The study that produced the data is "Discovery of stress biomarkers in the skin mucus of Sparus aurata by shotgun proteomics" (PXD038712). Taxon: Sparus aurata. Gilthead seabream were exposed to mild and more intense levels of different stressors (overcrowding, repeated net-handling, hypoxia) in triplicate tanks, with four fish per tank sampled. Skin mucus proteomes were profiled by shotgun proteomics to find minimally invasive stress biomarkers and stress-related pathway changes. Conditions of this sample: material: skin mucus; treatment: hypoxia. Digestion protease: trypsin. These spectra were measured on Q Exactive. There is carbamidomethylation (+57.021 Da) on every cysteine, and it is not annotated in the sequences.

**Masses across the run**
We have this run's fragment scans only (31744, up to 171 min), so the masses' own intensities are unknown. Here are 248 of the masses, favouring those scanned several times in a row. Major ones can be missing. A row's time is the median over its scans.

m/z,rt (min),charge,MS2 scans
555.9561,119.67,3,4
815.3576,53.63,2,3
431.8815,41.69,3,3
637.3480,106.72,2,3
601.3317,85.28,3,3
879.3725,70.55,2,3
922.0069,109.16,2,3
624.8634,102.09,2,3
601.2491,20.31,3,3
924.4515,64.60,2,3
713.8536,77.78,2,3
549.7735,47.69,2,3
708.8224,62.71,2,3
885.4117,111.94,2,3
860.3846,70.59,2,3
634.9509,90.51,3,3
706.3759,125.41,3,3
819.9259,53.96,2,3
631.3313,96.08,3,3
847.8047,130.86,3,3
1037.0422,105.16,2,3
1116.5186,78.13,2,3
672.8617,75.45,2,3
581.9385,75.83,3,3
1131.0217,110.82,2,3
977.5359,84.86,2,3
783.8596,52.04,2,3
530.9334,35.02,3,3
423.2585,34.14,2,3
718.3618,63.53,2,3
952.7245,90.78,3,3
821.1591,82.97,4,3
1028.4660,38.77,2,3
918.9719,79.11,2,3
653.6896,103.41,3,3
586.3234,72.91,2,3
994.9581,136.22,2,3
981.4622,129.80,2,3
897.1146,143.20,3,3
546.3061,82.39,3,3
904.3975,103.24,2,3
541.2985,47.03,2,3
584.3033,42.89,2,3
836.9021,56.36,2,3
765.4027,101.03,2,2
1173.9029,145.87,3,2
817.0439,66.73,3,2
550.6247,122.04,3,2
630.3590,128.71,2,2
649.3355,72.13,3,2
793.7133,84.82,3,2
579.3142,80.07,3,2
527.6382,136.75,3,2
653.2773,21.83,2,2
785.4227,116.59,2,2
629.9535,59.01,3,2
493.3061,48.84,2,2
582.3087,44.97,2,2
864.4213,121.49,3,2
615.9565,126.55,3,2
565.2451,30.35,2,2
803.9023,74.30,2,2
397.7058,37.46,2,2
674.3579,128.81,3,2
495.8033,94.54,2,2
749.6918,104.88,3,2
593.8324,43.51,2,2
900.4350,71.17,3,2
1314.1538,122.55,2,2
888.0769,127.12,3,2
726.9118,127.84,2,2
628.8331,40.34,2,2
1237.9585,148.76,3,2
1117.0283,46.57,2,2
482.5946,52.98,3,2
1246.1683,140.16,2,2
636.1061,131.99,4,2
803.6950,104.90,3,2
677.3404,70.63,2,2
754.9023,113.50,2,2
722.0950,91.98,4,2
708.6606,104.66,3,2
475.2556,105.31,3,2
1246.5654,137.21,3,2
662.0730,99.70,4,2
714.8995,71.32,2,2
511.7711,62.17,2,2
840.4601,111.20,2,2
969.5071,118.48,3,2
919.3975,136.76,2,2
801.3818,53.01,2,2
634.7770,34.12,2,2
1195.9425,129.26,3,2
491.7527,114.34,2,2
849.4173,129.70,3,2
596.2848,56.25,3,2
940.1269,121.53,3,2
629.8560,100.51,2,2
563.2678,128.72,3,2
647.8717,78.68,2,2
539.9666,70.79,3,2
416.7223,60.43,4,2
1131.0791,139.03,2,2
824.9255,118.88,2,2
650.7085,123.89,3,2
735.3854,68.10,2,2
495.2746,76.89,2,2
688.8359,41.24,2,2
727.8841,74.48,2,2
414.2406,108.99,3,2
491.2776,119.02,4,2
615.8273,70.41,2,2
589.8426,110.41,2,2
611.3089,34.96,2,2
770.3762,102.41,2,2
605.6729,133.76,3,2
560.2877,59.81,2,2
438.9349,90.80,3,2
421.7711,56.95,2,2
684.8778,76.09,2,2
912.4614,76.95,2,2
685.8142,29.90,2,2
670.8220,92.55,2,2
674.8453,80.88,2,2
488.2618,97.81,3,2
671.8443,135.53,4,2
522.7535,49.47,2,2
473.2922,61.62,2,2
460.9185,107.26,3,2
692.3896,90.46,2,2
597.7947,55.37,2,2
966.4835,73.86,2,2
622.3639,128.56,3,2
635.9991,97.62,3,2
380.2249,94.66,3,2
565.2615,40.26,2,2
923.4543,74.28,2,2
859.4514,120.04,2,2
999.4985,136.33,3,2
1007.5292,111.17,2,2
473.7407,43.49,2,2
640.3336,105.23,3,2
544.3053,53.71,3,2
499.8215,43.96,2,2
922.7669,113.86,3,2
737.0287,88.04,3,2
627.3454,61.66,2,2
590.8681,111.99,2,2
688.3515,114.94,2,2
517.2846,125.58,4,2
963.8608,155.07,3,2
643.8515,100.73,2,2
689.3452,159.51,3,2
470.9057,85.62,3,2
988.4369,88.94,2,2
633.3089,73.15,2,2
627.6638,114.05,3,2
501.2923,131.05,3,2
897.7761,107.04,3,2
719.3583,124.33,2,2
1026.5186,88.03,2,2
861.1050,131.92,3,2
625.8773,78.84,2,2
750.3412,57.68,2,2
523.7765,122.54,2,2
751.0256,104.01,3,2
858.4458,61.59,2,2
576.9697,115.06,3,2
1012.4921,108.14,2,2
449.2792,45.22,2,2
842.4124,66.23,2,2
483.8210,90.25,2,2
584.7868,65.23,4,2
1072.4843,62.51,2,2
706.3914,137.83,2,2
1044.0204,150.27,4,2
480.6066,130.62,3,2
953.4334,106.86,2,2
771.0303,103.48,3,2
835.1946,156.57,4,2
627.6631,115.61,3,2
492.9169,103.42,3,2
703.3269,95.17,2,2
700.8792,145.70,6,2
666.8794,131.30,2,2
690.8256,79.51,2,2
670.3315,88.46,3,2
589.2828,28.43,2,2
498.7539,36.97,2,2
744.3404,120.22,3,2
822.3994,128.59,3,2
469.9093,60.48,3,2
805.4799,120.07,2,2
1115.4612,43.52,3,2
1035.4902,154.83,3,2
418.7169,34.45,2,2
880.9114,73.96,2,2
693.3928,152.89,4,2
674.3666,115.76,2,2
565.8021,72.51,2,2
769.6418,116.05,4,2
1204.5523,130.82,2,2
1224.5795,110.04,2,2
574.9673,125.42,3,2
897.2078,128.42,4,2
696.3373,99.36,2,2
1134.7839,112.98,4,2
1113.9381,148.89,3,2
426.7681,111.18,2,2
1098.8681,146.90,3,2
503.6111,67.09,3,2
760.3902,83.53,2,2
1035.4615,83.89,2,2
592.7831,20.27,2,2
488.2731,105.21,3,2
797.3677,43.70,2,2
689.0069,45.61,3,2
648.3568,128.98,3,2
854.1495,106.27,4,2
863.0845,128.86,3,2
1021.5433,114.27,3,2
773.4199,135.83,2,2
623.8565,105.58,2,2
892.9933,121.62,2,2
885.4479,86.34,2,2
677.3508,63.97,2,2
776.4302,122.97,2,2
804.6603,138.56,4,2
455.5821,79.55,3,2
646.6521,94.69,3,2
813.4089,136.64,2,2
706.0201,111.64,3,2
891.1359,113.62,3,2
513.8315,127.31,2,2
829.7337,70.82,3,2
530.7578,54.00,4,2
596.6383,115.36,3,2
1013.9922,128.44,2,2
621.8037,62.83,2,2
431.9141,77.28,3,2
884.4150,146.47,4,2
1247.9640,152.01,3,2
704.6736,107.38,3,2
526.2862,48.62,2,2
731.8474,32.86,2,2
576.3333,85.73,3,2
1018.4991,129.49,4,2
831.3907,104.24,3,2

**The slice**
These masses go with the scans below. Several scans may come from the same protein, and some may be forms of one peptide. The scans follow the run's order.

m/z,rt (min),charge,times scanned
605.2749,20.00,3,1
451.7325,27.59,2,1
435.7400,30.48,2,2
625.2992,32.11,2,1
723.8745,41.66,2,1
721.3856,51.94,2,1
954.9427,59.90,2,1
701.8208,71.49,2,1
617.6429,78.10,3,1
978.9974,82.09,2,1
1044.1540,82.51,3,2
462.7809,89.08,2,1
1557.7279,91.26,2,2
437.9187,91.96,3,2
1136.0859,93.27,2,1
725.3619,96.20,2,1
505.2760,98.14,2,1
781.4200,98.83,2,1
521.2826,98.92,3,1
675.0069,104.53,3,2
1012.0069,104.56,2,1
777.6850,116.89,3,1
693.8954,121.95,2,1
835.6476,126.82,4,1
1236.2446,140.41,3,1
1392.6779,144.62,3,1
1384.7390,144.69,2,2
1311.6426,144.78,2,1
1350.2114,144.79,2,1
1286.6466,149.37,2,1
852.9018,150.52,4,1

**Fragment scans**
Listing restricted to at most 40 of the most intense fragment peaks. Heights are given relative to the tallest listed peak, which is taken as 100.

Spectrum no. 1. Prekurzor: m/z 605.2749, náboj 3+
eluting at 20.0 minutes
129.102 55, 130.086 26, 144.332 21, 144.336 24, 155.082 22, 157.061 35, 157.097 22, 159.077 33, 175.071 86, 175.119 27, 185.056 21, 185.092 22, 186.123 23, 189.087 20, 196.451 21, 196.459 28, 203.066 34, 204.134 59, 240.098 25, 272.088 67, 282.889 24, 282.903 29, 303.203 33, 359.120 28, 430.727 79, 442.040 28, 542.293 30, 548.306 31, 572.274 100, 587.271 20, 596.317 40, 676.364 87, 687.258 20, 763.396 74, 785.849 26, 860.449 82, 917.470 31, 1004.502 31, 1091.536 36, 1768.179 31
What each peak is:
- y2, 204.134
- y3, 303.203
- y6, 548.306
- y8, 676.364
- y9, 763.396
- y10, 860.449
- y10²⁺, 430.727
- y11, 917.470
- y12, 1004.502
- y13, 1091.536
- b2, 203.066
- y1-H2O, 129.102
- y1-NH3, 130.086
- y2-H2O, 186.123
- b2-H2O, 185.056
- b3-H2O, 272.088
- b4-H2O, 359.120
- a2, 175.071
- internal GP, 155.082
- internal VG, 157.097
- internal SA, 159.077
- internal PS, 185.092
- internal ST, 189.087
Possible identities:
  DSSSTSSASSGPSAGGSTVGK [0.99]
Protein: HECT domain containing 3 (HECTD3, A0A671WIB7)

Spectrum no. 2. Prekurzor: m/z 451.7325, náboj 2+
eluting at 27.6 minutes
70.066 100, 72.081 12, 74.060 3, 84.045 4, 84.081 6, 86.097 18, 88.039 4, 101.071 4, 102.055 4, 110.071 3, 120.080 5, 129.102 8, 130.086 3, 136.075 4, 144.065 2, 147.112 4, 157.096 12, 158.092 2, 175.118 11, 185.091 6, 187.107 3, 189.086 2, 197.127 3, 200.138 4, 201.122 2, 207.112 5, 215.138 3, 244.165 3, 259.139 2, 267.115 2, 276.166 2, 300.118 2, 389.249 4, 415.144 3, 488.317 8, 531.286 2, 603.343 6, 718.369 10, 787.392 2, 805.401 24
What each peak is:
- y1, 175.118
- y2, 276.166
- y3, 389.249
- y4, 488.317
- y5, 603.343
- y6, 718.369
- y7, 805.401
- b2, 185.091
- b3, 300.118
- b4, 415.144
- y1-NH3, 158.092
- y2-NH3, 259.139
- y7-H2O, 787.392
- a2, 157.096
- internal LT-H2O, 197.127
- internal LT, 215.138
- imm(P), 70.066
- imm(V), 72.081
- imm(T), 74.060
- imm(L/I), 86.097
- imm(D), 88.039
Possible identities:
  PSDDVLTR [0.99]
Protein: a variant or close relative of Adenylyl cyclase-associated protein (CAP1, A0A671U7N5)

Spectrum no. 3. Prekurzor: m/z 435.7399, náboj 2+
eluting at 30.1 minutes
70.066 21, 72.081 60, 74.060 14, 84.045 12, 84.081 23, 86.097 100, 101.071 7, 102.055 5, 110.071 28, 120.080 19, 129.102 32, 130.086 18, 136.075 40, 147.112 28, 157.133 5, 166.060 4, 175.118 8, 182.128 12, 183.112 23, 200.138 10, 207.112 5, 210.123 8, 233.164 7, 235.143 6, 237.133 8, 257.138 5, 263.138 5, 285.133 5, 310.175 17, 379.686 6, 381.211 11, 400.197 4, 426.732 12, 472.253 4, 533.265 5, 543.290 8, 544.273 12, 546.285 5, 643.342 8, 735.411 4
What each peak is:
- y1, 147.112
- y2, 310.175
- y3, 381.211
- y4, 544.273
- y5, 643.342
- y1-H2O, 129.102
- y1-NH3, 130.086
- b2-H2O, 210.123
- b4-H2O, 472.253
- b5-H2O, 543.290
- a1, 101.071
- a2, 200.138
- prec-H2O²⁺, 426.732
- imm(V), 72.081
- imm(Q-NH3), 84.045
- imm(K-NH3), 84.081
- imm(Y), 136.075
Possible identities:
  QVVYAYK [0.99]
Protein: Adenylyl cyclase-associated protein (CAP1, A0A671U7N5)

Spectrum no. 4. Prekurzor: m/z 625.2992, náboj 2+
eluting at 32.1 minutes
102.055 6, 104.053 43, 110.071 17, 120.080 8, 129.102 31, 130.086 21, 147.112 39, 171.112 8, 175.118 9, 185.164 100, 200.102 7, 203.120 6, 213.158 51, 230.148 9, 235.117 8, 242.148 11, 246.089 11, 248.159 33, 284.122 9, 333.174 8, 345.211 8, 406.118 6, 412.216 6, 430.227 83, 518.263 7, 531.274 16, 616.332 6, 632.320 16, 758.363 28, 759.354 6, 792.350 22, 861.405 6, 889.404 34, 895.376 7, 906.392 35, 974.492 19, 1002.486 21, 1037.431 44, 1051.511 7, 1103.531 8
What each peak is:
- y1, 147.112
- y3, 333.174
- y4, 430.227
- y5, 531.274
- y6, 632.320
- y7, 792.350
- y8, 906.392
- y9, 1037.431
- b2, 213.158
- y1-H2O, 129.102
- y1-NH3, 130.086
- y4-H2O, 412.216
- a2, 185.164
- internal MN, 246.089
- internal PGE, 284.122
- internal MNC, 406.118
- imm(E), 102.055
- imm(M), 104.053
Possible identities:
  LVMNCTTPGEK [0.99]
Protein: Fatty acid binding protein 6 (FABP6, A0A671UIH7)

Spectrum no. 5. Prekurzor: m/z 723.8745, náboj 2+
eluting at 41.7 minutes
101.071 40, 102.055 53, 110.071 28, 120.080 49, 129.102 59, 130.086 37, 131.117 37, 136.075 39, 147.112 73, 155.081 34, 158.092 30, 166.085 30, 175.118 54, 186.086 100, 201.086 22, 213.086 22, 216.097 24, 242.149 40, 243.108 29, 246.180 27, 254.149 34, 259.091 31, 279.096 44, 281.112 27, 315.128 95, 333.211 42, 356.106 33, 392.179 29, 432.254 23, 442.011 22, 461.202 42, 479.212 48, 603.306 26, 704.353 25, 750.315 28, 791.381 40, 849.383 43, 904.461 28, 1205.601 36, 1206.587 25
What each peak is:
- y1, 147.112
- y6, 603.306
- y7, 704.353
- y8, 791.381
- y9, 904.461
- y12, 1205.601
- b2, 242.149
- y1-H2O, 129.102
- y1-NH3, 130.086
- imm(Q), 101.071
Possible identities:
  LQSDVLSTGPTSNK [0.90]
Protein: DENN domain containing 5A (DENND5A, A0A671WDB1)

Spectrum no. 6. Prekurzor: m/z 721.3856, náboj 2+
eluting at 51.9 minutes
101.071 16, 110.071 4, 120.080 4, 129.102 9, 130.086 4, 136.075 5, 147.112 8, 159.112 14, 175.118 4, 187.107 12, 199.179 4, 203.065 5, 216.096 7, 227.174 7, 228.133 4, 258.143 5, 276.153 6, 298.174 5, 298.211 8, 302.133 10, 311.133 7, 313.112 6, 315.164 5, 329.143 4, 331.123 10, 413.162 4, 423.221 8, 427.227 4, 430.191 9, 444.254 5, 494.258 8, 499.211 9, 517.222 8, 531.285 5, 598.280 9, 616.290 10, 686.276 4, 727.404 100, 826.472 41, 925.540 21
What each peak is:
- y1, 175.118
- y4, 444.254
- y5, 531.285
- y7, 727.404
- y8, 826.472
- y9, 925.540
- b2, 187.107
- b3, 302.133
- b5, 517.222
- b6, 616.290
- y4-NH3, 427.227
- b5-H2O, 499.211
- b6-H2O, 598.280
- a2, 159.112
- internal DS, 203.065
- internal SQ, 216.096
- internal QV, 228.133
- internal DSQ-H2O, 313.112
- internal SQV, 315.164
- internal DSQ, 331.123
- internal VDSQ, 430.191
- imm(Q), 101.071
Possible identities:
  SVDSQVVPVSPATR [0.99]
Protein: Alpha-mannosidase (MAN2B1, A0A671TUR6)

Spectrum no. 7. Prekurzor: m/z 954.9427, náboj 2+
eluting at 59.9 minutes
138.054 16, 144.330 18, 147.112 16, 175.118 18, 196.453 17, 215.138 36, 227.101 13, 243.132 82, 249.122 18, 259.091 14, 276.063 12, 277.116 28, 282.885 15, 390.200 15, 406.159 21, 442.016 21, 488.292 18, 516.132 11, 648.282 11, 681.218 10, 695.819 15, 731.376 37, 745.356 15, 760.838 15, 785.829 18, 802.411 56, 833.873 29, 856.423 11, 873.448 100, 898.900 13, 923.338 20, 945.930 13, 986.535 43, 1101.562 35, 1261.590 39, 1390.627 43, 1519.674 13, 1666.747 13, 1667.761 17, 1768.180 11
What each peak is:
- y1, 147.112
- y4, 488.292
- y6, 731.376
- y7, 802.411
- y8, 873.448
- y9, 986.535
- y10, 1101.562
- y11, 1261.590
- y12, 1390.627
- y12²⁺, 695.819
- y13, 1519.674
- y14, 1666.747
- y14²⁺, 833.873
- b2, 243.132
- b3, 390.200
- b5, 648.282
- b7, 923.338
- y8-NH3, 856.423
- a2, 215.138
- prec-H2O²⁺, 945.930
- internal EF-CO, 249.122
- internal EE, 259.091
- internal CD, 276.063
- internal EF, 277.116
- internal EFE, 406.159
- y14 M+1, 1667.761
Possible identities:
  IEFEECDIAANEANRK [0.99]
Protein: SH3 domain-binding glutamic acid-rich-like protein (SH3BGRL, A0A671X127)

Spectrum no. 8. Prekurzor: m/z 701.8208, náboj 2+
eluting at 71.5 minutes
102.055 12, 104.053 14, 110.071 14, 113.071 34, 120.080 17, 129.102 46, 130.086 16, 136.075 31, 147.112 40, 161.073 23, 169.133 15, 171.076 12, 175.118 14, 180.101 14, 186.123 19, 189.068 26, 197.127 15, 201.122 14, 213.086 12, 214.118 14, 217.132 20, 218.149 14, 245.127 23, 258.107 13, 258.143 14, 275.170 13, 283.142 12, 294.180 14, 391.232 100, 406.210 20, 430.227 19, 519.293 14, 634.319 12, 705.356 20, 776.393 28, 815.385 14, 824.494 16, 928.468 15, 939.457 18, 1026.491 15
What each peak is:
- y1, 147.112
- y2, 275.170
- y3, 406.210
- y4, 519.293
- y5, 634.319
- y6, 705.356
- y7, 776.393
- y8, 939.457
- y9, 1026.491
- b2, 189.068
- y1-H2O, 129.102
- y1-NH3, 130.086
- y2-NH3, 258.143
- a2, 161.073
- internal AAD, 258.107
- imm(M), 104.053
- imm(Y), 136.075
Possible identities:
  GMTSSYAADIMQK [0.99]
Protein: Ribosomal protein S6 kinase (RPS6KA4, A0A671U4D1)

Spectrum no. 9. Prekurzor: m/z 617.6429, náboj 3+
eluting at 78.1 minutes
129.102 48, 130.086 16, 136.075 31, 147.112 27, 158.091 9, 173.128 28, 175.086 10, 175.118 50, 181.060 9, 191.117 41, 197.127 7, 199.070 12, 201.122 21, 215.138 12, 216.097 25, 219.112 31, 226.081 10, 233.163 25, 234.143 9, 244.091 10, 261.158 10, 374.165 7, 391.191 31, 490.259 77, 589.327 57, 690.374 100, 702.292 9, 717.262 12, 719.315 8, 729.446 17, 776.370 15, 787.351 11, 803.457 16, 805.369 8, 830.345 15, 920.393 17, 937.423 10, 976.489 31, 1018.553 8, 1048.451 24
What each peak is:
- y1, 175.118
- y3, 391.191
- y4, 490.259
- y5, 589.327
- y6, 690.374
- y7, 803.457
- b2, 219.112
- b7, 805.369
- b8, 920.393
- b9, 1048.451
- y1-NH3, 158.091
- y3-NH3, 374.165
- b7-H2O, 787.351
- a2, 191.117
- internal TV-CO, 173.128
- internal LT-H2O, 197.127
- internal TV, 201.122
- internal LT, 215.138
- internal DQ-CO, 216.097
- internal FI-CO, 233.163
- internal DQ, 244.091
- internal FI, 261.158
Possible identities:
  AFIKDDDDQLTVVTDR [0.99]
Protein: Alpha-mannosidase (MAN2B1, A0A671TUR6)

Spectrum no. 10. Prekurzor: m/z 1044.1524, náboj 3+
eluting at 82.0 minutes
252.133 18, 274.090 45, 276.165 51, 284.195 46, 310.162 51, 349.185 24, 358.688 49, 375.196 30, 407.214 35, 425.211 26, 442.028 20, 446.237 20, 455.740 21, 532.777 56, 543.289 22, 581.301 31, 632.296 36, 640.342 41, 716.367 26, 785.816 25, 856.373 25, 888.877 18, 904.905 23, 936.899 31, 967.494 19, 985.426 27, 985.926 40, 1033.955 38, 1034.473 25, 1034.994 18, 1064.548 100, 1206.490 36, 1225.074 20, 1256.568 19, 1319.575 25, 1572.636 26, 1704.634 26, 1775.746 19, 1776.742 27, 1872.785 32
What each peak is:
- y2, 276.165
- y6, 632.296
- y14, 1206.490
- y15, 1319.575
- y19, 1775.746
- y20, 1872.785
- y20²⁺, 936.899
- y21²⁺, 985.426
- y22²⁺, 1033.955
- y27²⁺, 1256.568
- b6, 425.211
- b9, 716.367
- b13, 1064.548
- y20-CH4SO²⁺, 904.905
- internal PPG, 252.133
- internal PPPG, 349.185
- internal PPPPG, 446.237
- internal PPPPPG, 543.289
- y21²⁺ M+1, 985.926
- y19 M+1, 1776.742
Possible identities:
  APAGGAPPPPPPGPPPPPM(ox)DLGGSSGGGDSGPDTR [0.50]
  PAAGGAPPPPPPGPPPPPM(ox)DLGGSSGGGDSGPDTR [0.40]
The peaks leave doubt about the order of one residue pair.
Protein: Adenylyl cyclase-associated protein (CAP1, A0A671U7N5), if the peptide is right

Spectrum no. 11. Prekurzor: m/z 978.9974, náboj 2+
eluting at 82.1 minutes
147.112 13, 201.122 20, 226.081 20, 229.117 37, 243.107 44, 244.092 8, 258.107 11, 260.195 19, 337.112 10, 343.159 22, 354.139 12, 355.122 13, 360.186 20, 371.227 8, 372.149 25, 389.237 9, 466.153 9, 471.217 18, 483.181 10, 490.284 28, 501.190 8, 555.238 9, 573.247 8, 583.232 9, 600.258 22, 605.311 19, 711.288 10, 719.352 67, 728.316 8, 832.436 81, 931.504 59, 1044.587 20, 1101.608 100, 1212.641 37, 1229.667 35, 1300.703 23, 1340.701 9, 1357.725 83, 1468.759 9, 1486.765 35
What each peak is:
- y1, 147.112
- y2, 260.195
- y3, 389.237
- y4, 490.284
- y5, 605.311
- y6, 719.352
- y7, 832.436
- y8, 931.504
- y9, 1044.587
- y10, 1101.608
- y11, 1229.667
- y12, 1300.703
- y13, 1357.725
- y14, 1486.765
- b2, 229.117
- b3, 343.159
- b4, 471.217
- b5, 600.258
- b7, 728.316
- y3-H2O, 371.227
- y11-NH3, 1212.641
- y13-NH3, 1340.701
- y14-H2O, 1468.759
- b5-NH3, 583.232
- b7-NH3, 711.288
- a2, 201.122
- internal EN-H2O, 226.081
- internal NQ, 243.107
- internal EN, 244.092
- internal QE, 258.107
- internal ENQ-H2O, 354.139
- internal ENQ, 372.149
- internal ENQE, 501.190
Possible identities:
  VENQEGAQGLVINDTELK [0.99]
Protein: Adenylyl cyclase-associated protein (CAP1, A0A671U7N5)

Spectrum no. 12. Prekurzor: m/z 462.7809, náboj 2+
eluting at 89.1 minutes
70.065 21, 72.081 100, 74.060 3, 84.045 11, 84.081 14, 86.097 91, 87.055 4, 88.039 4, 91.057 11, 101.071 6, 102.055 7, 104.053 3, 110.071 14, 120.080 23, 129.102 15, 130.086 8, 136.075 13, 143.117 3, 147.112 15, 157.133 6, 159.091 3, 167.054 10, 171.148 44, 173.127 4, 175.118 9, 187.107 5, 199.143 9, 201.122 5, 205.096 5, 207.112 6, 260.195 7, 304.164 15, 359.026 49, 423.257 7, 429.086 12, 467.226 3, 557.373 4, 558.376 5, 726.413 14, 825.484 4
What each peak is:
- y1, 147.112
- y2, 260.195
- y3, 423.257
- y6, 726.413
- y7, 825.484
- b2, 199.143
- y1-H2O, 129.102
- y1-NH3, 130.086
- a2, 171.148
- internal GF, 205.096
- internal VGF, 304.164
- internal GFVY, 467.226
- imm(V), 72.081
- imm(K-NH3), 84.081
- imm(L/I), 86.097
- imm(F), 120.080
- imm(Y), 136.075
Possible identities:
  VVGFVYLK [0.99]
Protein: Si:ch73-142c19.1 (fbxw12, A0A671VUY4)

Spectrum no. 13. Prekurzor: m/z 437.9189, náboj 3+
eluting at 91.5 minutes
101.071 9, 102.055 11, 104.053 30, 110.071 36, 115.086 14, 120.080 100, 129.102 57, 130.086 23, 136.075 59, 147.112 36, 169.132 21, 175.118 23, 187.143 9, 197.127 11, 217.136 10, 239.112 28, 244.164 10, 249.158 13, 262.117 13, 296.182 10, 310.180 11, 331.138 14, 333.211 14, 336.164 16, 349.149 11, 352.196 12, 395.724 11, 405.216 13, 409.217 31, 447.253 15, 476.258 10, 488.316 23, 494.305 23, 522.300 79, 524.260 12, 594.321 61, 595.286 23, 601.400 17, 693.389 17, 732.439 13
What each peak is:
- y1, 147.112
- y3, 333.211
- y4, 447.253
- y5, 594.321
- y6, 693.389
- y7²⁺, 395.724
- b2, 239.112
- b3, 352.196
- b4, 409.217
- b5, 522.300
- b6²⁺, 310.180
- y1-H2O, 129.102
- y1-NH3, 130.086
- a5, 494.305
- internal PV-CO, 169.132
- internal PV, 197.127
- internal FN, 262.117
- internal FNS-H2O, 331.138
- internal FNS, 349.149
- imm(H), 110.071
- imm(F), 120.080
Possible identities:
  THLGLPVFNSVK [0.99]
Protein: Succinate--CoA ligase [ADP/GDP-forming] subunit alpha, mitochondrial (SUCLG1, A0A671X1X7)

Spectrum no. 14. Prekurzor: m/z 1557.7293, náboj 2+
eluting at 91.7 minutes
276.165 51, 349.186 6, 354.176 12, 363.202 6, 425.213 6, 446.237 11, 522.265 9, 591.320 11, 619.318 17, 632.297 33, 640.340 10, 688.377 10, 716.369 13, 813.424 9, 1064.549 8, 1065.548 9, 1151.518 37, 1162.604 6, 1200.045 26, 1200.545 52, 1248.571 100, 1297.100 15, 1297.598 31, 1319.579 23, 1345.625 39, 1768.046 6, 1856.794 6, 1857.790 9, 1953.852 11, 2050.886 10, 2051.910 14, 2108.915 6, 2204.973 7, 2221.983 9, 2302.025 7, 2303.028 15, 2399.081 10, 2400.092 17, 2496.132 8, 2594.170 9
What each peak is:
- y2, 276.165
- y6, 632.297
- y15, 1319.579
- y20, 1856.794
- y21, 1953.852
- y24, 2204.973
- y25, 2302.025
- y25²⁺, 1151.518
- y26, 2399.081
- y26²⁺, 1200.045
- y27, 2496.132
- y27²⁺, 1248.571
- y28²⁺, 1297.100
- y29²⁺, 1345.625
- b5, 354.176
- b6, 425.213
- b7, 522.265
- b8, 619.318
- b9, 716.369
- b10, 813.424
- b13, 1064.549
- a8, 591.320
- a9, 688.377
- internal PPPG, 349.186
- internal APPP, 363.202
- internal PPPPG, 446.237
- b13 M+1, 1065.548
- y26²⁺ M+1, 1200.545
- y28²⁺ M+1, 1297.598
- y20 M+1, 1857.790
- y25 M+1, 2303.028
- y26 M+1, 2400.092
Possible identities:
  APAGGAPPPPPPGPPPPPMDLGGSSGGGDSGPDTR [0.90]
Protein: Adenylyl cyclase-associated protein (CAP1, A0A671U7N5)

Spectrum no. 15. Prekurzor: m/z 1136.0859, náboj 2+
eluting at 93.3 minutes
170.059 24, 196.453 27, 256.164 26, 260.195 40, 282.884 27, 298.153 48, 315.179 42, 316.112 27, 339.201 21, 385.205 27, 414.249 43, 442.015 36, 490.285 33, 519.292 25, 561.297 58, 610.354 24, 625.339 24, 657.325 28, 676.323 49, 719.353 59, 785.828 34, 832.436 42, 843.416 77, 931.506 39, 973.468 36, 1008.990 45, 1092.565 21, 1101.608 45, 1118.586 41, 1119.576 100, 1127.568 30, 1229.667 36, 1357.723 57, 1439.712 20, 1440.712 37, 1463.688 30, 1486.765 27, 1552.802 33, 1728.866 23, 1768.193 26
Relative to scan 11, this peptide measures about 314.18 Da heavier. Shared peaks include scan 11's y4, y6, y7, y8, y10, y11, y13 and y14. Moved by the same mass: that scan's b3 to 657.325 (b5 here).
What each peak is:
- y2, 260.195
- y4, 490.285
- y6, 719.353
- y7, 832.436
- y8, 931.506
- y10, 1101.608
- y11, 1229.667
- y13, 1357.723
- y14, 1486.765
- y16, 1728.866
- b2, 315.179
- b3, 414.249
- b5, 657.325
- b13, 1439.712
- b14, 1552.802
- b2-NH3, 298.153
- prec-NH3²⁺, 1127.568
Possible identities:
  WKVENQEGAQGLVINDTELK [0.99]
Protein: Adenylyl cyclase-associated protein (CAP1, A0A671U7N5)

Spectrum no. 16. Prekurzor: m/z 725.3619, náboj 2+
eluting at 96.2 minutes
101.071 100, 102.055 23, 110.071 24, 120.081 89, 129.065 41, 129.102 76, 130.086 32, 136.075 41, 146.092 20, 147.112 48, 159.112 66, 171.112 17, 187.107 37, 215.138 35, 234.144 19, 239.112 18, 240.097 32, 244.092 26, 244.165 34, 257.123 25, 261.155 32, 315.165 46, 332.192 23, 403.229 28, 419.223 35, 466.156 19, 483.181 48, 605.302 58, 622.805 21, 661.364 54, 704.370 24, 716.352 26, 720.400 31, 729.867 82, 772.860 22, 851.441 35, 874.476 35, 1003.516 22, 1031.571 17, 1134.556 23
What each peak is:
- y1, 147.112
- y2, 261.155
- y3, 332.192
- y4, 403.229
- y7, 720.400
- y8, 851.441
- b2, 257.123
- y1-H2O, 129.102
- y1-NH3, 130.086
- y3-NH3, 315.165
- b2-H2O, 239.112
- b2-NH3, 240.097
- b4-NH3, 483.181
- a1, 101.071
- prec-H2O²⁺, 716.352
- internal QD, 244.092
- imm(F), 120.081
Possible identities:
  QQQDVMGFLAANK [0.99]
Protein: SH3 domain-binding glutamic acid-rich-like protein (SH3BGRL, A0A671X127)

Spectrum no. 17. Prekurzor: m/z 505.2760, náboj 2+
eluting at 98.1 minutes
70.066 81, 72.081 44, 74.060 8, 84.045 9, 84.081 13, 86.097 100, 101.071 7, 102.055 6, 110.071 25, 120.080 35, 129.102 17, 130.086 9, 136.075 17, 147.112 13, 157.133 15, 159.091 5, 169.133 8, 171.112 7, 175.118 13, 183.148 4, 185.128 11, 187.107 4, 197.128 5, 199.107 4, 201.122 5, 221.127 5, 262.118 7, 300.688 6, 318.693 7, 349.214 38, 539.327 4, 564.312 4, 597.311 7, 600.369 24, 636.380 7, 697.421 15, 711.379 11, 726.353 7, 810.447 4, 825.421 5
What each peak is:
- y1, 175.118
- y4, 597.311
- y5, 726.353
- y6, 825.421
- b2, 185.128
- a2, 157.133
- imm(V), 72.081
- imm(E-H2O), 84.045
- imm(L/I), 86.097
- imm(Q), 101.071
- imm(E), 102.055
- imm(F), 120.080
Possible identities:
  ALVEFFQR [0.98]
Protein: Rho GTPase activating protein 18 (ARHGAP18, A0A671Y623)

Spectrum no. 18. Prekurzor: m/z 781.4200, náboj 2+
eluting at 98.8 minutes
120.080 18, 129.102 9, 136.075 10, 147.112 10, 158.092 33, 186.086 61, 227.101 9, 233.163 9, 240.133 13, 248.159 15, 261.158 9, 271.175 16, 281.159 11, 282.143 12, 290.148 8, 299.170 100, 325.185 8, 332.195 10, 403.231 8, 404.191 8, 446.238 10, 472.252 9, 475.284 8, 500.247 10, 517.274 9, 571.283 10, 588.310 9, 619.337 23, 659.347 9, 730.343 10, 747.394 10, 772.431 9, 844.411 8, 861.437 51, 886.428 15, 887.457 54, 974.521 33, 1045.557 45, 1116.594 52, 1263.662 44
What each peak is:
- y1, 147.112
- y2, 248.159
- y4, 475.284
- y6, 619.337
- y7, 747.394
- y8, 861.437
- y9, 974.521
- y10, 1045.557
- y11, 1116.594
- y12, 1263.662
- b2, 186.086
- b3, 299.170
- b4, 446.238
- b5, 517.274
- b6, 588.310
- y1-H2O, 129.102
- y8-NH3, 844.411
- b3-H2O, 281.159
- b3-NH3, 282.143
- b5-NH3, 500.247
- b6-NH3, 571.283
- a2, 158.092
- a3, 271.175
- internal LF-CO, 233.163
- internal LF, 261.158
- internal FAA, 290.148
- internal ALF, 332.195
- internal ALFA, 403.231
- imm(F), 120.080
Possible identities:
  NALFAAINQGSNITK [0.99]
Protein: Adenylyl cyclase-associated protein (CAP1, A0A671U7N5)

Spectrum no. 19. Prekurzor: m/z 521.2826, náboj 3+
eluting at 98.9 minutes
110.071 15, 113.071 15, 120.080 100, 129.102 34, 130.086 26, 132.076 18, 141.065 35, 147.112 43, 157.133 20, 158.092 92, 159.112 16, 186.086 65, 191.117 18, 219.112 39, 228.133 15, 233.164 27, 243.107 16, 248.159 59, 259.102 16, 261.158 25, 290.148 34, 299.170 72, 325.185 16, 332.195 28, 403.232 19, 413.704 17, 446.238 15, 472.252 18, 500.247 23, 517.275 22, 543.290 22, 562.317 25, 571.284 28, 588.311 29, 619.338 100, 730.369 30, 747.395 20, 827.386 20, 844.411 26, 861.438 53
The same neutral mass as scan 18, at another charge and at about the same time. Shared peaks include that scan's b4, b5, b6, y1, y2, y6, y7 and y8.
What each peak is:
- y1, 147.112
- y2, 248.159
- y5, 562.317
- y6, 619.338
- y7, 747.395
- y8, 861.438
- b2, 186.086
- b3, 299.170
- b4, 446.238
- b5, 517.275
- b6, 588.311
- y1-H2O, 129.102
- y1-NH3, 130.086
- y7-NH3, 730.369
- y8-NH3, 844.411
- b5-NH3, 500.247
- b6-NH3, 571.284
- a2, 158.092
- internal FA-CO, 191.117
- internal FA, 219.112
- internal IN, 228.133
- internal LF-CO, 233.164
- internal NQ, 243.107
- internal GSN, 259.102
- internal LF, 261.158
- internal FAA, 290.148
- internal ALF, 332.195
- internal ALFA, 403.232
- imm(F), 120.080
Possible identities:
  NALFAAINQGSNITK [0.99]
Protein: Adenylyl cyclase-associated protein (CAP1, A0A671U7N5)

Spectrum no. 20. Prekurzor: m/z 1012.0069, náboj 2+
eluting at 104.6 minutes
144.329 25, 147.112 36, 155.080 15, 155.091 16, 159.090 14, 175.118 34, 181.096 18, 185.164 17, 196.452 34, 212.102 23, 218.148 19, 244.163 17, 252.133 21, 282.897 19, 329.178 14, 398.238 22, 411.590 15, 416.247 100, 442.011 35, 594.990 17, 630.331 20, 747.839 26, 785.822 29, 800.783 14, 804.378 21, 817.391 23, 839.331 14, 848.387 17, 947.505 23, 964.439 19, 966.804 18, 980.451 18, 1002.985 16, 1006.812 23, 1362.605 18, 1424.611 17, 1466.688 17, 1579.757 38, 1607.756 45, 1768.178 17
What each peak is:
- y1, 147.112
- y2, 218.148
- y4, 416.247
- b5, 630.331
- b8, 947.505
- b13²⁺, 747.839
- b14, 1607.756
- b14²⁺, 804.378
- y4-H2O, 398.238
- b7-NH3, 817.391
- b12-H2O, 1362.605
- a14, 1579.757
- prec-H2O²⁺, 1002.985
- internal TNL, 329.178
Possible identities:
  RYPNVFGIGDCTNLPTAK [0.90]
Protein: Sulfide:quinone oxidoreductase, mitochondrial (SQOR, A0A671WFM4)

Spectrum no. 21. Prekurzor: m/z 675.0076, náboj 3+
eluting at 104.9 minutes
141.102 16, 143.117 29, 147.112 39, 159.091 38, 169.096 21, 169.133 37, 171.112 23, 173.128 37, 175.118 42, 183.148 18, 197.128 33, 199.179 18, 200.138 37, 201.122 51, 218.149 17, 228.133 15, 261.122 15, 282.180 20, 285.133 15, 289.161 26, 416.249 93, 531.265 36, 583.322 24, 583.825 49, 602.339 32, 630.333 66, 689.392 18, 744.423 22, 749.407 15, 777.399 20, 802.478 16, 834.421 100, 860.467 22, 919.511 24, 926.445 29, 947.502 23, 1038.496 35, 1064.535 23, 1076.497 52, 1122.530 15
Same neutral mass as scan 20, at another charge and at about the same time. The peaks in common include that scan's b5, b8, y1, y2 and y4.
What each peak is:
- y1, 147.112
- y2, 218.149
- y4, 416.249
- y7, 744.423
- y10, 1076.497
- b4, 531.265
- b5, 630.333
- b6, 777.399
- b7, 834.421
- b8, 947.502
- y2-H2O, 200.138
- y2-NH3, 201.122
- a5, 602.339
- a6, 749.407
- a8, 919.511
- internal GI-CO, 143.117
- internal GI, 171.112
- internal NL, 228.133
- internal YP, 261.122
Possible identities:
  RYPNVFGIGDCTNLPTAK [0.99]
Protein: Sulfide:quinone oxidoreductase, mitochondrial (SQOR, A0A671WFM4)

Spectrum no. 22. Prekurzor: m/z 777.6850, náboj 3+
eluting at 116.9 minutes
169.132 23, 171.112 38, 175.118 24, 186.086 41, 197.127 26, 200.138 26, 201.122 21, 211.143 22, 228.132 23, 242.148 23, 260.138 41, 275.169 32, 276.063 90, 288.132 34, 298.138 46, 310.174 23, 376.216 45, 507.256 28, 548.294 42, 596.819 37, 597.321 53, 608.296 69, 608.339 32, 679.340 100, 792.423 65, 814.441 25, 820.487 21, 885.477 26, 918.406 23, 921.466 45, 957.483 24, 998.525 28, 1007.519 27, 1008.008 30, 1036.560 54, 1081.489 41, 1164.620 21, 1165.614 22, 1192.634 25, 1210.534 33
What each peak is:
- y3, 275.169
- y4, 376.216
- y5, 507.256
- y6, 608.296
- y7, 679.340
- y8, 792.423
- y9, 921.466
- y10, 1081.489
- y11, 1210.534
- b2, 288.132
- y2-H2O, 200.138
- y2-NH3, 201.122
- b8-H2O, 918.406
- a2, 260.138
Possible identities:
  TWSNNFSVGQECELATMTGAK [0.99]
Protein: Fatty acid binding protein 6 (FABP6, A0A671UIH7)

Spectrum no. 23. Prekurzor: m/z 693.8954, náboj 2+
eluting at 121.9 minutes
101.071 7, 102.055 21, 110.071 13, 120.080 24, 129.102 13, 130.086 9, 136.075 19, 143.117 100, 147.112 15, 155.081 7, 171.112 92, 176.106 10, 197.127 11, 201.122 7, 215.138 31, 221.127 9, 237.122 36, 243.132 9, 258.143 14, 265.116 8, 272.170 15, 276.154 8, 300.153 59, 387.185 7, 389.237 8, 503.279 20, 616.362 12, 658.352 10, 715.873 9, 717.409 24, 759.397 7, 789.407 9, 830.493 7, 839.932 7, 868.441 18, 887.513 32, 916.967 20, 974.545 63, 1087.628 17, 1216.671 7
What each peak is:
- y1, 147.112
- y2, 276.154
- y3, 389.237
- y4, 503.279
- y5, 616.362
- y6, 717.409
- y7, 830.493
- y8, 887.513
- y9, 974.545
- y10, 1087.628
- y11, 1216.671
- b2, 171.112
- b3, 300.153
- y1-H2O, 129.102
- y1-NH3, 130.086
- y2-H2O, 258.143
- a2, 143.117
- internal LT-H2O, 197.127
- internal IS, 201.122
- internal LT, 215.138
- internal IE, 243.132
- internal EISG, 387.185
- imm(E), 102.055
Possible identities:
  GIEISGLTLNLEK [0.99]
Protein: Dihydrolipoyl dehydrogenase (DLD, A0A671UEK6)

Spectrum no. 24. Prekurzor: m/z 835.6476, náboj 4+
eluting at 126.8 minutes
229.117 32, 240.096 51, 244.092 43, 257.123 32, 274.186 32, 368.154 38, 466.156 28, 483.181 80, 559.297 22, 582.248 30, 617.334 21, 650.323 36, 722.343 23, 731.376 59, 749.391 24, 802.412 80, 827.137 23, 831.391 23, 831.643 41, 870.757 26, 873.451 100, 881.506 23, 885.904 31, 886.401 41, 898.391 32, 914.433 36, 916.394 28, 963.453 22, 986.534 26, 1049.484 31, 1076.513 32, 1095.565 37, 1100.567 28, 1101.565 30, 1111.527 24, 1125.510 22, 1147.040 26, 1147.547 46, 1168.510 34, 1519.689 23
Against scan 7, this peptide measures about 1430.69 Da heavier. Shared peaks include scan 7's y6, y7, y8, y9, y10 and y13.
What each peak is:
- y5, 617.334
- y6, 731.376
- y7, 802.412
- y8, 873.451
- y9, 986.534
- y10, 1101.565
- y13, 1519.689
- y15²⁺, 898.391
- y19²⁺, 1111.527
- y20²⁺, 1147.040
- y23³⁺, 870.757
- y24³⁺, 914.433
- b2, 257.123
- b2-NH3, 240.096
- b3-NH3, 368.154
- b4-NH3, 483.181
- b5-NH3, 582.248
- b8-H2O, 916.394
- b20-H2O²⁺, 1168.510
- prec-NH3⁴⁺, 831.391
- internal DI, 229.117
- internal QD, 244.092
- prec-NH3⁴⁺ M+1, 831.643
- y20²⁺ M+1, 1147.547
Possible identities:
  QQQDVMGFLAANKIEFEECDIAANEANRK [0.90]
Protein: SH3 domain-binding glutamic acid-rich-like protein (SH3BGRL, A0A671X127)

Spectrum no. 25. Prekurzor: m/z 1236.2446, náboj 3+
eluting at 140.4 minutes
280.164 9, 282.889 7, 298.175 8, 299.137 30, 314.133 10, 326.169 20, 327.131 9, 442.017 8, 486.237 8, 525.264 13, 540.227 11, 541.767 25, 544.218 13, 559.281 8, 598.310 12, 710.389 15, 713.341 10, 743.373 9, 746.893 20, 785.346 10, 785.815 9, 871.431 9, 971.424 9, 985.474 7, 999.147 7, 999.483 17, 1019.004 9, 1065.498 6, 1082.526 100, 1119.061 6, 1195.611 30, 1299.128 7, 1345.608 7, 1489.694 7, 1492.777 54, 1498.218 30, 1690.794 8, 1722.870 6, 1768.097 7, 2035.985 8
What each peak is:
- y4, 486.237
- y7, 743.373
- y8, 871.431
- y9, 985.474
- y10, 1082.526
- y10²⁺, 541.767
- y11, 1195.611
- y11²⁺, 598.310
- y14, 1492.777
- y14²⁺, 746.893
- y16, 1722.870
- y19, 2035.985
- y31²⁺, 1690.794
- b2, 327.131
- y10-NH3, 1065.498
- a2, 299.137
- internal LSP-H2O, 280.164
- internal LSP, 298.175
- internal PTD, 314.133
- internal PLD, 326.169
- internal PLDAQ, 525.264
- internal PTDTE, 544.218
Possible identities:
  YYPLDAQMEWSSLSPTDTEPTVLPNQGSLSSHR [0.90]
Protein: TAP binding protein like (tapbpl, A0A671WL64)

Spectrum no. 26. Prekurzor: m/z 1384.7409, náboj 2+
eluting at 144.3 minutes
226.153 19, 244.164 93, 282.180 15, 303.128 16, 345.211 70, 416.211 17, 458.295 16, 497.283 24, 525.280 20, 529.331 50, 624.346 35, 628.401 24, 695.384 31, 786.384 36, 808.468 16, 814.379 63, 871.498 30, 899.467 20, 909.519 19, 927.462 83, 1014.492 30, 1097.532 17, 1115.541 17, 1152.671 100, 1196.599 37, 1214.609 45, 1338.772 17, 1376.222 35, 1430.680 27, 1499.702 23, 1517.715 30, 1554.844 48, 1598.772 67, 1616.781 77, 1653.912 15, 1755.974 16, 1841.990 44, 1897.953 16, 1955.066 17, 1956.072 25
What each peak is:
- y2, 244.164
- y3, 345.211
- y4, 458.295
- y5, 529.331
- y6, 628.401
- y8, 871.498
- y11, 1152.671
- y13, 1338.772
- y15, 1554.844
- y16, 1653.912
- y18, 1841.990
- y19, 1955.066
- b3, 303.128
- b4, 416.211
- b7, 814.379
- b8, 927.462
- b9, 1014.492
- b10, 1115.541
- b11, 1214.609
- b13, 1430.680
- b14, 1517.715
- b15, 1616.781
- b18, 1897.953
- y2-H2O, 226.153
- b10-H2O, 1097.532
- b11-H2O, 1196.599
- b14-H2O, 1499.702
- b15-H2O, 1598.772
- a7, 786.384
- a8, 899.467
- prec-NH3²⁺, 1376.222
- internal PAL, 282.180
- internal PALGW, 525.280
- internal PALGWV, 624.346
- y19 M+1, 1956.072
Possible identities:
  SSQLFNHLSTVSESVPALGWVAITPK [0.99]
Protein: Adenylyl cyclase-associated protein (CAP1, A0A671U7N5)

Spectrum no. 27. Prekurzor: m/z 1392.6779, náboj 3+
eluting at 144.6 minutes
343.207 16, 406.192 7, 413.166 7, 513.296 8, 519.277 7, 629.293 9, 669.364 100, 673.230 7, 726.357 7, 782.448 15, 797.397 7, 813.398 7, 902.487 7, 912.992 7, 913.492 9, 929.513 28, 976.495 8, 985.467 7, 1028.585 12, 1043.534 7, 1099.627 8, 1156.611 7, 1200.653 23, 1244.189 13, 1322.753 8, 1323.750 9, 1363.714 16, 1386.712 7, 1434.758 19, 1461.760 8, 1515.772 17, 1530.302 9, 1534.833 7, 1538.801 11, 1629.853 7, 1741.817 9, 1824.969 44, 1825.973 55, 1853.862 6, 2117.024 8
What each peak is:
- y3, 343.207
- y6, 669.364
- y7, 782.448
- y8, 929.513
- y9, 1028.585
- y10, 1099.627
- y14, 1515.772
- y17, 1824.969
- y17²⁺, 912.992
- b9-H2O, 976.495
- internal PSEDED, 673.230
- y17²⁺ M+1, 913.492
- y17 M+1, 1825.973
Possible identities:
  VIYTESLTSPSEDEDPLCQSVPVIGCQAAVFIPTQPAR via the M+1 peak [0.45]
  VIYTESLTSPSEDEDPLCQ(deam)SVPVIGCQAAVFIPTQPAR [0.15]
Deamidation and a 13C precursor both add about 1 Da.
Protein: Si:ch73-142c19.1 (fbxw12, A0A671VUY4), if the peptide is right

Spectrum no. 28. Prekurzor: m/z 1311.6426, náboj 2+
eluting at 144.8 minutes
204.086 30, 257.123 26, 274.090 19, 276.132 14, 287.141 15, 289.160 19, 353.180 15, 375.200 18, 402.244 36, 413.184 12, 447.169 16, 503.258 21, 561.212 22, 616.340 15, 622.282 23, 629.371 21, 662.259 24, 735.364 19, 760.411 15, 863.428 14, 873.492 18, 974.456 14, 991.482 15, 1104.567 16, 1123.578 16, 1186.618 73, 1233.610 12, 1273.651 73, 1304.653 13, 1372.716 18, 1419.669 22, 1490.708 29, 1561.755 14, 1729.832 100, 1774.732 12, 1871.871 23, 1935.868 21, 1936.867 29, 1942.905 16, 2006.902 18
What each peak is:
- y2, 289.160
- y3, 402.244
- y5, 629.371
- y6, 760.411
- y7, 873.492
- y10, 1186.618
- y11, 1273.651
- y12, 1372.716
- y17, 1935.868
- y18, 2006.902
- b3, 375.200
- b4, 503.258
- b5, 616.340
- b9, 974.456
- y17-CH4SO, 1871.871
- y18-CH4SO, 1942.905
- internal QQ, 257.123
- internal FQ, 276.132
- y17 M+1, 1936.867
Possible identities:
  VFQQLAGDDM(ox)EVSPSELMNILNR [0.90]
Protein: Calpain small 1a (capns1a, U5YQT2)

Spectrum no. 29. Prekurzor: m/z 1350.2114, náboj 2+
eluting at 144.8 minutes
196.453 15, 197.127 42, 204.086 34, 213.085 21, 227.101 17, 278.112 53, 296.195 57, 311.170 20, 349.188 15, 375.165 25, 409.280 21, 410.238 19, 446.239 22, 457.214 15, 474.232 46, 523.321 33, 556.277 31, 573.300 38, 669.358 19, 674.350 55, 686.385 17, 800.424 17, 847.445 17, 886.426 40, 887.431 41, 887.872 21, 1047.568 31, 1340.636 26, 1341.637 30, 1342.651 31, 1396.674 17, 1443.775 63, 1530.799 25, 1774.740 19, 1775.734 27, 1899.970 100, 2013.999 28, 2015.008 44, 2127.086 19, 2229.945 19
What each peak is:
- y8, 847.445
- y10, 1047.568
- y13, 1443.775
- y14, 1530.799
- y18, 1899.970
- y19, 2013.999
- y20, 2127.086
- b2, 278.112
- b3, 375.165
- b4, 474.232
- b5, 573.300
- b6, 686.385
- b7, 800.424
- b5-NH3, 556.277
- b6-NH3, 669.358
- a4, 446.239
- internal PV, 197.127
- internal PVV, 296.195
- internal NPV, 311.170
- internal PVVL, 409.280
- internal NPVV, 410.238
- internal PVVLN, 523.321
- y19 M+1, 2015.008
Possible identities:
  YNPVVLNPNSASPWLSLNADLTSVK [0.90]
Protein: Tripartite motif containing 35-28 (trim35-28, A0A671WH86)
Likely co-fragmented peptide: VWGNVVTVEWADPIEDPDPEVMAK [z=2] - y3 349.188, b4 457.214, y6 674.350, y8 886.426, y12 1340.636

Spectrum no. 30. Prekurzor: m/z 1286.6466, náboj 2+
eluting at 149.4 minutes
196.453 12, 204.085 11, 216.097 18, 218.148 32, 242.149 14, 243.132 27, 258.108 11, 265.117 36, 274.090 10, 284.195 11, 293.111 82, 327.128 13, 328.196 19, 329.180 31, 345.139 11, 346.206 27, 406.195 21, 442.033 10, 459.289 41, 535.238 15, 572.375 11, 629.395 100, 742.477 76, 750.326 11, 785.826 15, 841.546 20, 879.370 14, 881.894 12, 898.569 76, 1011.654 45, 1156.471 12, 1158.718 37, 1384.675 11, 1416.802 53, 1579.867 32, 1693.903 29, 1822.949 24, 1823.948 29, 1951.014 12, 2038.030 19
What each peak is:
- y2, 218.148
- y3, 346.206
- y4, 459.289
- y5, 572.375
- y6, 629.395
- y7, 742.477
- y8, 841.546
- y9, 898.569
- y10, 1011.654
- y11, 1158.718
- y13, 1416.802
- y14, 1579.867
- y15, 1693.903
- y16, 1822.949
- y17, 1951.014
- y18, 2038.030
- b2, 293.111
- b3, 406.195
- b4, 535.238
- b6, 750.326
- b7, 879.370
- b9, 1156.471
- y3-H2O, 328.196
- y3-NH3, 329.180
- a2, 265.117
- internal SQ, 216.097
- internal LQ, 242.149
- internal EL, 243.132
- internal QE, 258.108
- internal IGL, 284.195
- internal ESQ-H2O, 327.128
- internal ESQ, 345.139
- y16 M+1, 1823.948
Possible identities:
  YELESQENYEEFLGVIGLLQAK [0.99]
Protein: Fatty acid binding protein 6 (FABP6, A0A671UIH7)

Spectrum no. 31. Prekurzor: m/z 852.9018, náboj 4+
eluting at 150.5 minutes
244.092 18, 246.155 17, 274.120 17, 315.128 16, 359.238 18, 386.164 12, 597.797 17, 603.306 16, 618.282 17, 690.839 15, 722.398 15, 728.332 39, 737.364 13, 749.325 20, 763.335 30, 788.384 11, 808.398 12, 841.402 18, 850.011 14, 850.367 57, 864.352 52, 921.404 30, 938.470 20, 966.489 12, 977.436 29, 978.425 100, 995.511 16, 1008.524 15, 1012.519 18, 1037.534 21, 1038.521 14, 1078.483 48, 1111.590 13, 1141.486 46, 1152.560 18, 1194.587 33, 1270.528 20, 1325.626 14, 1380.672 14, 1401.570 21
What each peak is:
- y2, 246.155
- y3, 359.238
- y5, 603.306
- y6, 763.335
- y7, 850.367
- y8, 921.404
- y9, 978.425
- y10, 1141.486
- y11, 1270.528
- y12, 1401.570
- b7, 722.398
- b11, 1008.524
- b13, 1194.587
- b13²⁺, 597.797
- b14, 1325.626
- b17²⁺, 841.402
- internal NE, 244.092
- internal NEA, 315.128
- internal NEAA, 386.164
Possible identities:
  MLGAHIVGTGAGEMINEAALAMEYGASCEDIAR [0.90]
Protein: Dihydrolipoyl dehydrogenase (DLD, A0A671UEK6)

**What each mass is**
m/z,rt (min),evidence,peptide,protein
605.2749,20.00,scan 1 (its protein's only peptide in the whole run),DSSSTSSASSGPSAGGSTVGK,HECTD3 (rests on one peptide)
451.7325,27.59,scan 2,PSDDVLTR,a variant or close relative of CAP1
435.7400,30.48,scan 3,QVVYAYK,CAP1
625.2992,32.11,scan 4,LVMNCTTPGEK,FABP6
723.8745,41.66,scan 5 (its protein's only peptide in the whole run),LQSDVLSTGPTSNK,DENND5A (rests on one peptide)
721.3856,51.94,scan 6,SVDSQVVPVSPATR,MAN2B1
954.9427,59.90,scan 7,IEFEECDIAANEANRK,SH3BGRL
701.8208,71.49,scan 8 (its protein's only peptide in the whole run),GMTSSYAADIMQK,RPS6KA4 (rests on one peptide)
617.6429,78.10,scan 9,AFIKDDDDQLTVVTDR,MAN2B1
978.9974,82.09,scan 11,VENQEGAQGLVINDTELK,CAP1
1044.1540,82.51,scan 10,APAGGAPPPPPPGPPPPPM(ox)DLGGSSGGGDSGPDTR (uncertain),"CAP1, if the peptide is right"
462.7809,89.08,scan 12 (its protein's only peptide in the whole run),VVGFVYLK,fbxw12 (rests on one peptide)
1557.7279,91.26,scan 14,APAGGAPPPPPPGPPPPPMDLGGSSGGGDSGPDTR,CAP1
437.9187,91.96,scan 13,THLGLPVFNSVK,SUCLG1
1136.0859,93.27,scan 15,WKVENQEGAQGLVINDTELK,CAP1
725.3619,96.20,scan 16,QQQDVMGFLAANK,SH3BGRL
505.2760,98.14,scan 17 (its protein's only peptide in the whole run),ALVEFFQR,ARHGAP18 (rests on one peptide)
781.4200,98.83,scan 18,NALFAAINQGSNITK,CAP1
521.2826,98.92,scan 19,NALFAAINQGSNITK,CAP1
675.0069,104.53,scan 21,RYPNVFGIGDCTNLPTAK,SQOR
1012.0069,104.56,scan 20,RYPNVFGIGDCTNLPTAK,SQOR
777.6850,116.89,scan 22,TWSNNFSVGQECELATMTGAK,FABP6
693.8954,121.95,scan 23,GIEISGLTLNLEK,DLD
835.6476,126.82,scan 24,QQQDVMGFLAANKIEFEECDIAANEANRK,SH3BGRL
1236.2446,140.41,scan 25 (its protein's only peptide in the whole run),YYPLDAQMEWSSLSPTDTEPTVLPNQGSLSSHR,tapbpl (rests on one peptide)
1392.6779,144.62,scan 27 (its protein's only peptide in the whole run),VIYTESLTSPSEDEDPLCQSVPVIGCQAAVFIPTQPAR via the M+1 peak (only a guess),"fbxw12, if the peptide is right (rests on one peptide)"
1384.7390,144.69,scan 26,SSQLFNHLSTVSESVPALGWVAITPK,CAP1
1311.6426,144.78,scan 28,VFQQLAGDDM(ox)EVSPSELMNILNR,capns1a
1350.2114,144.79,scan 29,YNPVVLNPNSASPWLSLNADLTSVK,trim35-28
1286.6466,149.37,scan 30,YELESQENYEEFLGVIGLLQAK,FABP6
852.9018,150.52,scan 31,MLGAHIVGTGAGEMINEAALAMEYGASCEDIAR,DLD

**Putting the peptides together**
- Scans 2, 3, 11, 14, 15, 18, 19 and 26: 7 peptides of Adenylyl cyclase-associated protein (CAP1, A0A671U7N5) or of its close relatives. Scan 10 may belong here too.
- Scans 4, 22 and 30: 3 peptides of Fatty acid binding protein 6 (FABP6, A0A671UIH7). These scans cover residues 7-28, 54-74 and 104-114 of its 125 residues.
- Scans 6 and 9: 2 peptides of Alpha-mannosidase (MAN2B1, A0A671TUR6). These scans cover residues 528-541 and 766-781 of its 989 residues.
- Scans 7, 16 and 24: 3 peptides of SH3 domain-binding glutamic acid-rich-like protein (SH3BGRL, A0A671X127). These scans cover residues 19-47 of its 115 residues.
- Scans 23 and 31: 2 peptides of Dihydrolipoyl dehydrogenase (DLD, A0A671UEK6). These scans cover residues 109-121 and 449-481 of its 508 residues.